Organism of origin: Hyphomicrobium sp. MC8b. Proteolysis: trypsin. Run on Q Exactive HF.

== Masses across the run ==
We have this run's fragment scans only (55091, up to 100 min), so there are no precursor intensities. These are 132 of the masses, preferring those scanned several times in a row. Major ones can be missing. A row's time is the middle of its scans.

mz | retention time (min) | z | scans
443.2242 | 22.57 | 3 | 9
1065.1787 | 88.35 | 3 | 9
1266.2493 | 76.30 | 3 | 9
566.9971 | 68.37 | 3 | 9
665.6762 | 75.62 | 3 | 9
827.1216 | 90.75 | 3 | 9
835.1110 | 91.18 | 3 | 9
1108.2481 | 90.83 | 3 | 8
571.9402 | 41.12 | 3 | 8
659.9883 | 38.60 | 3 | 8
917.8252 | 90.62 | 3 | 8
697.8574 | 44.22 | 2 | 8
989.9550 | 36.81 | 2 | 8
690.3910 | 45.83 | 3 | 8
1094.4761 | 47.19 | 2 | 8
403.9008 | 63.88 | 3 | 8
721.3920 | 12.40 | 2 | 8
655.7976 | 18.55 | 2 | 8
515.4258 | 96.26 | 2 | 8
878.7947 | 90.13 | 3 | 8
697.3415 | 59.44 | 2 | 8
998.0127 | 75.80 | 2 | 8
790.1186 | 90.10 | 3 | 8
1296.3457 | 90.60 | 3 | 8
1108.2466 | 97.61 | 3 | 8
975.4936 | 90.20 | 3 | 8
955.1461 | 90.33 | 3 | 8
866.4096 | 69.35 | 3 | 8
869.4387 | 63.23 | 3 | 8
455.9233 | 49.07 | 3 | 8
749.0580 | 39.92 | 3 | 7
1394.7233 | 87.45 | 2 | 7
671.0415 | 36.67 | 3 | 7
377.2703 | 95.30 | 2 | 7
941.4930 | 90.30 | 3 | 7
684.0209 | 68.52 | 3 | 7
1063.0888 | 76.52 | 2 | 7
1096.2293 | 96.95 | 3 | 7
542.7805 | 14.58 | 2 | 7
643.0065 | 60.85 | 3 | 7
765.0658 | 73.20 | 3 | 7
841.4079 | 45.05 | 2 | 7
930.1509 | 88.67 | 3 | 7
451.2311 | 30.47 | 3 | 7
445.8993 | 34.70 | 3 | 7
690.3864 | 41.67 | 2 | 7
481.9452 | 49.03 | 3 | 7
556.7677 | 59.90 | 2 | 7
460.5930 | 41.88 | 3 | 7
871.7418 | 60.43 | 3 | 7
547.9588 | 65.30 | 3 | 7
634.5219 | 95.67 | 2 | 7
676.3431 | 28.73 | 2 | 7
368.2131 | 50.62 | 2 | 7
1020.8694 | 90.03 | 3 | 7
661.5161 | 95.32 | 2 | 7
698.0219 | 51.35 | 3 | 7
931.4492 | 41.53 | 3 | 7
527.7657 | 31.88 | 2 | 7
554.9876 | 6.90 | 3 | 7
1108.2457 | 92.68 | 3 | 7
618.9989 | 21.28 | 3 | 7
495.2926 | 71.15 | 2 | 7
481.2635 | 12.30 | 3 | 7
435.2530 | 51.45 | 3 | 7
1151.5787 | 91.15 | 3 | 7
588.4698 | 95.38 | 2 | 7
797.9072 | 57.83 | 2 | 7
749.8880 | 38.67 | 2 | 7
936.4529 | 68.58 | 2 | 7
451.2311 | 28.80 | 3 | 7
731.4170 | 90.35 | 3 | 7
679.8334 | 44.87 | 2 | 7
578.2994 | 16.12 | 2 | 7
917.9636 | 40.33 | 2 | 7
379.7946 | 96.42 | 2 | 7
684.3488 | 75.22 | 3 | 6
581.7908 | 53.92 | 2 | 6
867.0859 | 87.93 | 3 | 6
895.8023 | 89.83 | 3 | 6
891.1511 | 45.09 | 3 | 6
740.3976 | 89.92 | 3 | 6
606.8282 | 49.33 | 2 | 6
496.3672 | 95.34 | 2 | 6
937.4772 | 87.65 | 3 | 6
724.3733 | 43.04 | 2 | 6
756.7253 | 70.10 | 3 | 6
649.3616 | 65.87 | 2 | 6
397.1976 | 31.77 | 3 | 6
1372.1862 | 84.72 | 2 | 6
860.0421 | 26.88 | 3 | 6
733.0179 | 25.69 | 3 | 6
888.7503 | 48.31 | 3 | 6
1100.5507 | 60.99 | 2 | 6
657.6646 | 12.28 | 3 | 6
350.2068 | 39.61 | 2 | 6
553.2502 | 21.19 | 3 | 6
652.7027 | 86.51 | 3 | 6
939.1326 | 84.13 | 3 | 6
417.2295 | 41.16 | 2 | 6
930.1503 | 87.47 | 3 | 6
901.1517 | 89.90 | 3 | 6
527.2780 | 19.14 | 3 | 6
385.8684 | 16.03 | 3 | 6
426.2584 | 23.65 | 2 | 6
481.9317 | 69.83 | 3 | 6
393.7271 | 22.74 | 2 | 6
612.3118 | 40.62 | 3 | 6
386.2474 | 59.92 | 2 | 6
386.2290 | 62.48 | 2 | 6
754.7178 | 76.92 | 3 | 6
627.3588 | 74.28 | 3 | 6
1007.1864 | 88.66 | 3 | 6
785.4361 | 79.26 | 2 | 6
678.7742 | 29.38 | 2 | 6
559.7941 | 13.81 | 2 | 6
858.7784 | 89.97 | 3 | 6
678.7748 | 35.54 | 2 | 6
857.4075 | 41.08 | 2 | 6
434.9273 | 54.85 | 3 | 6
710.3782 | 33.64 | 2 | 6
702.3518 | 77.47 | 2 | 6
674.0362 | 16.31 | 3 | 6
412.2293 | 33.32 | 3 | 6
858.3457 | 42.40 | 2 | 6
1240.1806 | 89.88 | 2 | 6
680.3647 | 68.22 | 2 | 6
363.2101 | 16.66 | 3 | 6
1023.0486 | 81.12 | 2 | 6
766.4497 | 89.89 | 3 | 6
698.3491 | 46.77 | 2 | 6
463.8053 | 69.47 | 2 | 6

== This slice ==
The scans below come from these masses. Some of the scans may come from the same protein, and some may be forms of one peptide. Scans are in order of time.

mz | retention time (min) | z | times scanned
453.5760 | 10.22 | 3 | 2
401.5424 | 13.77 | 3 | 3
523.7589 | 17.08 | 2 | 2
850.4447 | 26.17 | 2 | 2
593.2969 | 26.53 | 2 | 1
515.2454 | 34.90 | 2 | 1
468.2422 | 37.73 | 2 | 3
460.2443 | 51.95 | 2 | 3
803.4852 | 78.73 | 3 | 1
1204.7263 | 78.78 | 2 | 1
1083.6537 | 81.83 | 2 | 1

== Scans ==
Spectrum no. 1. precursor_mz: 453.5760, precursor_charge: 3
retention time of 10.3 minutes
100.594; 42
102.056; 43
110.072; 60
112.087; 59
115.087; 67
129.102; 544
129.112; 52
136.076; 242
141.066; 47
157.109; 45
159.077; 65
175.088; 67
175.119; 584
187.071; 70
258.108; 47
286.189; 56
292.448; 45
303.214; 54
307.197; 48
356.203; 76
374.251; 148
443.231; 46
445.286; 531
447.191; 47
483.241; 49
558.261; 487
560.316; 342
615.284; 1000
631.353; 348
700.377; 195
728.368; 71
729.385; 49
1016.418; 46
Peptide call: RQASDGIADAAKR
Confidence: confident, 99%
Protein: a variant or close relative of Small ribosomal subunit protein uS2 (rpsB, N0B5J7, Hyphomicrobium denitrificans)
Annotation: 112.087 [immonium R-NH3], 129.112 [a1], 141.066 [AS-H2O internal], 157.109 [y1-H2O], 159.077 [AS internal], 175.119 [y1], 187.071 [AD internal], 258.108 [ADA internal], 286.189 [y2-NH3], 303.214 [y2], 356.203 [b3], 374.251 [y3], 443.231 [b4], 445.286 [y4], 558.261 [b5], 560.316 [y5], 615.284 [b6], 631.353 [y6], 700.377 [a7], 728.368 [b7]

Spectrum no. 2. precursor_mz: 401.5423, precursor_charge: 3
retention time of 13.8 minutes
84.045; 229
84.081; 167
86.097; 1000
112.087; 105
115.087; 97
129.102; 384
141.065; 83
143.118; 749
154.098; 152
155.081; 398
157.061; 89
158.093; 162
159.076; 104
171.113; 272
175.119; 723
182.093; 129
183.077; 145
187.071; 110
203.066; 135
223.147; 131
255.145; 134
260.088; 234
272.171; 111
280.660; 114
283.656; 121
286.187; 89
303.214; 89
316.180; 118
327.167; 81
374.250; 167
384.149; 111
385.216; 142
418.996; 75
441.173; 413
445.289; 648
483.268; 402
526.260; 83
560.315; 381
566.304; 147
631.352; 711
Against scan 1, the neutral mass is about 156.10 Da lighter. Recurring here: that scan's y1, y2, y3, y4, y5 and y6.
Peptide call: QASDGIADAAKR
Confidence: confident, 99%
Protein: a variant or close relative of Small ribosomal subunit protein uS2 (rpsB, N0B5J7, Hyphomicrobium denitrificans)
Annotation: 84.045 [immonium Q-NH3], 84.081 [immonium K-NH3], 86.097 [immonium L/I], 112.087 [immonium R-NH3], 141.065 [AS-H2O internal], 143.118 [GI-CO internal], 158.093 [y1-NH3], 159.076 [AS internal], 171.113 [GI internal], 175.119 [y1], 182.093 [b2-H2O], 183.077 [b2-NH3], 187.071 [AD internal], 203.066 [SD internal], 223.147 [y4^2], 260.088 [SDG internal], 280.660 [y5^2], 286.187 [y2-NH3], 303.214 [y2], 316.180 [y6^2], 374.250 [y3], 384.149 [b4-H2O], 441.173 [b5-H2O], 445.289 [y4], 560.315 [y5], 631.352 [y6]

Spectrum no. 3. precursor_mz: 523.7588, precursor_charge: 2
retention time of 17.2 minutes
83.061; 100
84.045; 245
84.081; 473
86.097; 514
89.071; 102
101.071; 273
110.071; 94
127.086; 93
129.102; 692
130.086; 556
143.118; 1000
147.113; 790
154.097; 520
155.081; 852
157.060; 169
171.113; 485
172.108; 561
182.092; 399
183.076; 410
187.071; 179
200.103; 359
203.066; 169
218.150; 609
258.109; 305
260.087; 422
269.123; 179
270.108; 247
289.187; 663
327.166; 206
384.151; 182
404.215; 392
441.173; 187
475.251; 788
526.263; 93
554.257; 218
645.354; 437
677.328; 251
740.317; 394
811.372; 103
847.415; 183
Relative to scan 2, the neutral mass is about 156.10 Da lighter. Shifted by that mass: scan 2's y2 to 147.113 (y1 here), y3 to 218.150 (y2 here), y4 to 289.187 (y3 here), y5 to 404.215 (y4 here), y6 to 475.251 (y5 here).
Peptide call: QASDGIADAAK
Confidence: confident, 99%
Protein: a variant or close relative of Small ribosomal subunit protein uS2 (rpsB, N0B5J7, Hyphomicrobium denitrificans)
Annotation: 84.045 [immonium Q-NH3], 84.081 [immonium K-NH3], 86.097 [immonium L/I], 101.071 [a1], 129.102 [y1-H2O], 130.086 [y1-NH3], 143.118 [GI-CO internal], 147.113 [y1], 171.113 [GI internal], 172.108 [a2], 182.092 [b2-H2O], 183.076 [b2-NH3], 187.071 [AD internal], 200.103 [b2], 203.066 [SD internal], 218.150 [y2], 258.109 [ADA internal], 260.087 [SDG internal], 269.123 [b3-H2O], 270.108 [b3-NH3], 289.187 [y3], 384.151 [b4-H2O], 404.215 [y4], 441.173 [b5-H2O], 475.251 [y5], 554.257 [b6-H2O], 645.354 [y7], 740.317 [b8-H2O], 847.415 [y9]

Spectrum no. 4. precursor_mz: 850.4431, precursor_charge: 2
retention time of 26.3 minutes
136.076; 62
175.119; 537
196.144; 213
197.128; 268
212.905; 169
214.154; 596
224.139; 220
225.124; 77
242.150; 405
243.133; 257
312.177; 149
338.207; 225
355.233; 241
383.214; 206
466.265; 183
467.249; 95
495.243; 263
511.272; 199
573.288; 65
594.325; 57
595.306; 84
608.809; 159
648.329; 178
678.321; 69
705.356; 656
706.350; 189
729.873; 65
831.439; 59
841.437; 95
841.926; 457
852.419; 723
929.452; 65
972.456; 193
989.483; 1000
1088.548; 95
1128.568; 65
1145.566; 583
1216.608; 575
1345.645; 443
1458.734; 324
Peptide call: QLLEAGVHFGHQAHR
Confidence: confident, 99%
Protein: Small ribosomal subunit protein uS2 (rpsB, N0B5J7, Hyphomicrobium denitrificans)
Annotation: 175.119 [y1], 214.154 [a2], 224.139 [b2-H2O], 225.124 [b2-NH3], 242.150 [b2], 243.133 [LE internal], 312.177 [y2], 338.207 [b3-NH3], 355.233 [b3], 383.214 [y3], 466.265 [b4-H2O], 467.249 [b4-NH3], 495.243 [y8^2], 511.272 [y4], 573.288 [y10^2], 594.325 [b6-H2O], 595.306 [b11^2], 608.809 [y11^2], 648.329 [y5], 705.356 [y6], 729.873 [y13^2], 831.439 [b8-NH3], 841.437 [parent-H2O^2], 841.926 [parent-NH3^2], 852.419 [y7], 972.456 [y8-NH3], 989.483 [y8], 1088.548 [y9], 1145.566 [y10], 1216.608 [y11], 1345.645 [y12], 1458.734 [y13]

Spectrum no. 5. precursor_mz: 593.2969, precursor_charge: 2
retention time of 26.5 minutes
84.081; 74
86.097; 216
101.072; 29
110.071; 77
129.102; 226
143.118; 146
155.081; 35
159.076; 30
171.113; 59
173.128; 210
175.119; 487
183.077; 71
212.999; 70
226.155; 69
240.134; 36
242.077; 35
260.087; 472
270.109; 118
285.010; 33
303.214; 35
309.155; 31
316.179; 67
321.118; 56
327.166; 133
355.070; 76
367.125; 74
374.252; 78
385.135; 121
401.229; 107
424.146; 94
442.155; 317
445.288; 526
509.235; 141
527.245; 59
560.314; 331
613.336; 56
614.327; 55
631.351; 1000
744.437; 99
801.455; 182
Compared with scan 2, this peptide measures about 17.03 Da lighter. The peaks in common include scan 2's y1, y2, y3, y4, y5, y6 and y6^2.
Peptide call: [-17.0265]-QASDGIADAAKR
Confidence: confident, 99%
Protein: a variant or close relative of Small ribosomal subunit protein uS2 (rpsB, N0B5J7, Hyphomicrobium denitrificans)
Annotation: 84.081 [immonium K-NH3], 86.097 [immonium L/I], 101.072 [immonium Q], 143.118 [GI-CO internal], 155.081 [a2], 159.076 [AS internal], 171.113 [GI internal], 175.119 [y1], 183.077 [b2], 242.077 [SDG-H2O internal], 260.087 [SDG internal], 270.109 [b3], 303.214 [y2], 316.179 [y6^2], 367.125 [b4-H2O], 374.252 [y3], 385.135 [b4], 401.229 [y8^2], 424.146 [b5-H2O], 442.155 [b5], 445.288 [y4], 560.314 [y5], 613.336 [y6-H2O], 614.327 [y6-NH3], 631.351 [y6], 744.437 [y7], 801.455 [y8]

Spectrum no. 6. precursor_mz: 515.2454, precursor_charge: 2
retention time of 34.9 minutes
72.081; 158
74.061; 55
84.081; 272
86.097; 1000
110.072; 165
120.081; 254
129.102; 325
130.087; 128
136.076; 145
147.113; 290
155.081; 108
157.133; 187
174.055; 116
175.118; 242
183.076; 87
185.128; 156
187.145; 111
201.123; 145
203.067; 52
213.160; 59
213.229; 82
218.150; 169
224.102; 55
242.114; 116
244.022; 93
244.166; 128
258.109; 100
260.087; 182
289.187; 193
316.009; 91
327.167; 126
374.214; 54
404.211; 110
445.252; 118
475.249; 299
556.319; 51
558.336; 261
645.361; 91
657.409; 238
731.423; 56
Compared with scan 3, this peptide measures about 17.03 Da lighter. The peaks in common include scan 3's y1, y2, y3, y4, y5 and y7. Shifted by that mass: scan 3's b2 to 183.076.
Peptide call: [-17.0265]-QASDGIADAAK
Confidence: confident, 99%
Protein: a variant or close relative of Small ribosomal subunit protein uS2 (rpsB, N0B5J7, Hyphomicrobium denitrificans)
Annotation: 84.081 [immonium K-NH3], 86.097 [immonium L/I], 129.102 [y1-H2O], 130.087 [y1-NH3], 147.113 [y1], 155.081 [a2], 157.133 [IA-CO internal], 183.076 [b2], 185.128 [IA internal], 201.123 [y2-NH3], 203.067 [SD internal], 218.150 [y2], 242.114 [a3], 258.109 [ADA internal], 260.087 [SDG internal], 289.187 [y3], 404.211 [y4], 475.249 [y5], 645.361 [y7]

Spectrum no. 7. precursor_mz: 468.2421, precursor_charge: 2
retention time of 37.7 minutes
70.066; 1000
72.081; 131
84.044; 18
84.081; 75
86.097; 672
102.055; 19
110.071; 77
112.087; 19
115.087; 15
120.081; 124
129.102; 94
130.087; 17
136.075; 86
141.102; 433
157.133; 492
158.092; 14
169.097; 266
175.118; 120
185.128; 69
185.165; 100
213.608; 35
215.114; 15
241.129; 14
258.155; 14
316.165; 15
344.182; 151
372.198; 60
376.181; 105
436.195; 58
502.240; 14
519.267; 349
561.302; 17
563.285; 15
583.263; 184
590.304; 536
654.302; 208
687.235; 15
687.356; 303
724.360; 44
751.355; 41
Peptide call: ALPAFNM[+15.9949]R
Confidence: confident, 99%
Protein: Small ribosomal subunit protein uS2 (rpsB, N0B5J7, Hyphomicrobium denitrificans)
Annotation: 70.066 [immonium P], 86.097 [immonium L/I], 112.087 [immonium R-NH3], 120.081 [immonium F], 141.102 [PA-CO internal], 157.133 [a2], 158.092 [y1-NH3], 169.097 [PA internal], 175.118 [y1], 185.128 [b2], 258.155 [y2-CH4SO], 316.165 [PAF internal], 344.182 [y6-CH4SO^2], 372.198 [y3-CH4SO], 376.181 [y6^2], 436.195 [y3], 519.267 [y4-CH4SO], 583.263 [y4], 590.304 [y5-CH4SO], 654.302 [y5], 687.356 [y6-CH4SO], 751.355 [y6]

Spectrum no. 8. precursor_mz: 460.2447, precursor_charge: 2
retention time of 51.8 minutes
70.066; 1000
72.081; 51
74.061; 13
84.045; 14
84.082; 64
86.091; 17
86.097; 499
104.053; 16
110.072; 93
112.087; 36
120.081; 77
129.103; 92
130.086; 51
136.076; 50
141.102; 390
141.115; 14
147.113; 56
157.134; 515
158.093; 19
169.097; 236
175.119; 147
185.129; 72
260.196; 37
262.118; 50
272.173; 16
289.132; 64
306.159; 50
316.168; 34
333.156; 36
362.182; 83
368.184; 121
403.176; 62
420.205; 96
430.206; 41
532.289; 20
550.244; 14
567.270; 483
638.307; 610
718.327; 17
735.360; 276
Relative to scan 7, the neutral mass is about 15.99 Da lighter. The peaks in common include scan 7's b2 and y1. Shifted by that mass, divided by the ion's charge: that scan's y3 to 420.205, y4 to 567.270, y5 to 638.307, y6 to 735.360, y6^2 to 368.184.
Peptide call: ALPAFNMR
Confidence: confident, 99%
Protein: Small ribosomal subunit protein uS2 (rpsB, N0B5J7, Hyphomicrobium denitrificans)
Annotation: 70.066 [immonium P], 86.097 [immonium L/I], 104.053 [immonium M], 112.087 [immonium R-NH3], 120.081 [immonium F], 141.102 [PA-CO internal], 157.134 [a2], 158.093 [y1-NH3], 169.097 [PA internal], 175.119 [y1], 185.129 [b2], 262.118 [FN internal], 289.132 [y2-NH3], 306.159 [y2], 316.168 [PAF internal], 333.156 [AFN internal], 368.184 [y6^2], 403.176 [y3-NH3], 420.205 [y3], 430.206 [PAFN internal], 550.244 [y4-NH3], 567.270 [y4], 638.307 [y5], 718.327 [y6-NH3], 735.360 [y6]

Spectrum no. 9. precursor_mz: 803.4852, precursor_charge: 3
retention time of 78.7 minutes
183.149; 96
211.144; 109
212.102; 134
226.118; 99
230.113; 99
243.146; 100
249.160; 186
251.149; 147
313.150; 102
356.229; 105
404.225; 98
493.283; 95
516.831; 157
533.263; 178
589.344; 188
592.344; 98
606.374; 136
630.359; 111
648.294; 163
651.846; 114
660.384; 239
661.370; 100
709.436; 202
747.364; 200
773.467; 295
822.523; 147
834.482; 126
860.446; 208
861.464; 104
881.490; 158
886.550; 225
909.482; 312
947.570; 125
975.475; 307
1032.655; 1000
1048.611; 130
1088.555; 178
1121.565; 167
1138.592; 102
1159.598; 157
Peptide call: NKIHILDLTQTVPLLHQALLK
Confidence: confident, 99%
Protein: a variant or close relative of Small ribosomal subunit protein uS2 (rpsB, N0B5J7, Hyphomicrobium denitrificans)
Annotation: 226.118 [b2-NH3], 243.146 [b2], 356.229 [b3], 493.283 [b4], 516.831 [y9^2], 589.344 [b5-NH3], 606.374 [b5], 630.359 [b11-H2O^2], 660.384 [PLLHQA internal], 709.436 [y6], 822.523 [y7], 834.482 [b7], 947.570 [b8], 1032.655 [y9], 1048.611 [b9]
Likely interfering peptide: YITDRFLPDKAIDLVDEAASR/3 at m/z 803.43, with 404.225 [y4], 648.294 [y6], 747.364 [y7], 860.446 [y8], 909.482 [b7], 975.475 [y9], 1088.555 [y10], 1121.565 [b9], 1159.598 [y11]

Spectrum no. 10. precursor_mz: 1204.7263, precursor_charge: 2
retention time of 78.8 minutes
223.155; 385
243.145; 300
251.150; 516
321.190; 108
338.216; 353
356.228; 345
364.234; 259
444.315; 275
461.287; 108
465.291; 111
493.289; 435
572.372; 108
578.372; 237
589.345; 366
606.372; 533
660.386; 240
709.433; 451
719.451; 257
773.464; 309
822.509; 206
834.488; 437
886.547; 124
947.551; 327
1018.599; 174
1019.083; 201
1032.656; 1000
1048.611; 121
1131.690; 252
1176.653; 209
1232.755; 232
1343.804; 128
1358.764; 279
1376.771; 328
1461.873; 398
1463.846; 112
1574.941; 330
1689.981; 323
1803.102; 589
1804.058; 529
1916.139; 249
The same neutral mass as scan 9, in a different charge state and at about the same time. Recurring here: scan 9's b4, b5, b7, b8, b9, y6, y7 and y9.
Peptide call: NKIHILDLTQTVPLLHQALLK
Confidence: confident, 99%
Protein: a variant or close relative of Small ribosomal subunit protein uS2 (rpsB, N0B5J7, Hyphomicrobium denitrificans)
Annotation: 223.155 [IH-CO internal], 243.145 [b2], 251.150 [IH internal], 338.216 [b3-H2O], 356.228 [b3], 364.234 [IHI internal], 444.315 [y4], 461.287 [PLLH internal], 465.291 [a4], 493.289 [b4], 572.372 [y5], 578.372 [a5], 589.345 [b5-NH3], 606.372 [b5], 709.433 [y6], 719.451 [b6], 822.509 [y7], 834.488 [b7], 947.551 [b8], 1018.599 [b18^2], 1032.656 [y9], 1048.611 [b9], 1131.690 [b20^2], 1176.653 [b10], 1232.755 [y11], 1343.804 [y12-NH3], 1358.764 [b12-H2O], 1376.771 [b12], 1461.873 [y13], 1574.941 [y14], 1689.981 [y15], 1803.102 [y16], 1916.139 [y17]

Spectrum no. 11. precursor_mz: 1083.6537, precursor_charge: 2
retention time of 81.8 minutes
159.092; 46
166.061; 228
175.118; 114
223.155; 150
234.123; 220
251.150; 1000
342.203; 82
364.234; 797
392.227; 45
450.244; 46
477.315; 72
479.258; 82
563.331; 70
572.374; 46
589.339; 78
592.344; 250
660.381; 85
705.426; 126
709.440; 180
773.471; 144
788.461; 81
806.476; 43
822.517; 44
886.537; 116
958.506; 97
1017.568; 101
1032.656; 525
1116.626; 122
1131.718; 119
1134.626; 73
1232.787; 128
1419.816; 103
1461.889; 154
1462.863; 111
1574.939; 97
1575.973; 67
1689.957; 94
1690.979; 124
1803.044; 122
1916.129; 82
Against scan 9, the neutral mass is about 242.14 Da lighter. Shared peaks include that scan's y6, y7 and y9. Shifted by that mass: that scan's b4 to 251.150 (b2 here), b5 to 364.234 (b3 here), b7 to 592.344 (b5 here), b8 to 705.426 (b6 here), b9 to 806.476 (b7 here).
Peptide call: IHILDLTQTVPLLHQALLK
Confidence: confident, 99%
Protein: a variant or close relative of Small ribosomal subunit protein uS2 (rpsB, N0B5J7, Hyphomicrobium denitrificans)
Annotation: 223.155 [a2], 251.150 [b2], 342.203 [ILD internal], 364.234 [b3], 450.244 [LHQA internal], 477.315 [b4], 479.258 [HILD internal], 572.374 [y5], 592.344 [b5], 660.381 [PLLHQA internal], 705.426 [b6], 709.440 [y6], 788.461 [b7-H2O], 806.476 [b7], 822.517 [y7], 1017.568 [b9-H2O], 1032.656 [y9], 1116.626 [b10-H2O], 1131.718 [y10], 1232.787 [y11], 1461.889 [y13], 1574.939 [y14], 1689.957 [y15], 1803.044 [y16], 1916.129 [y17]

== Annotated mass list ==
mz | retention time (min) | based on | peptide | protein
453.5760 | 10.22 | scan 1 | RQASDGIADAAKR | a variant or close relative of rpsB
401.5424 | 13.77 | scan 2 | QASDGIADAAKR | a variant or close relative of rpsB
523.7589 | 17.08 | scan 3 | QASDGIADAAK | a variant or close relative of rpsB
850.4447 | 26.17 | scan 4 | QLLEAGVHFGHQAHR | rpsB
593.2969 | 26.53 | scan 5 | [-17.0265]-QASDGIADAAKR | a variant or close relative of rpsB
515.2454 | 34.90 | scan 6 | [-17.0265]-QASDGIADAAK | a variant or close relative of rpsB
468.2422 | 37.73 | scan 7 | ALPAFNM[+15.9949]R | rpsB
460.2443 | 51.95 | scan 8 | ALPAFNMR | rpsB
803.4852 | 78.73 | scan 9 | NKIHILDLTQTVPLLHQALLK | a variant or close relative of rpsB
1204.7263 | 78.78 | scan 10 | NKIHILDLTQTVPLLHQALLK | a variant or close relative of rpsB
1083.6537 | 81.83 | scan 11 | IHILDLTQTVPLLHQALLK | a variant or close relative of rpsB

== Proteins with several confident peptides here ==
- Scans 1, 2, 3, 4, 5, 6, 7, 8, 9, 10 and 11: 7 peptides of Small ribosomal subunit protein uS2 (rpsB, N0B5J7, Hyphomicrobium denitrificans) or of its close relatives.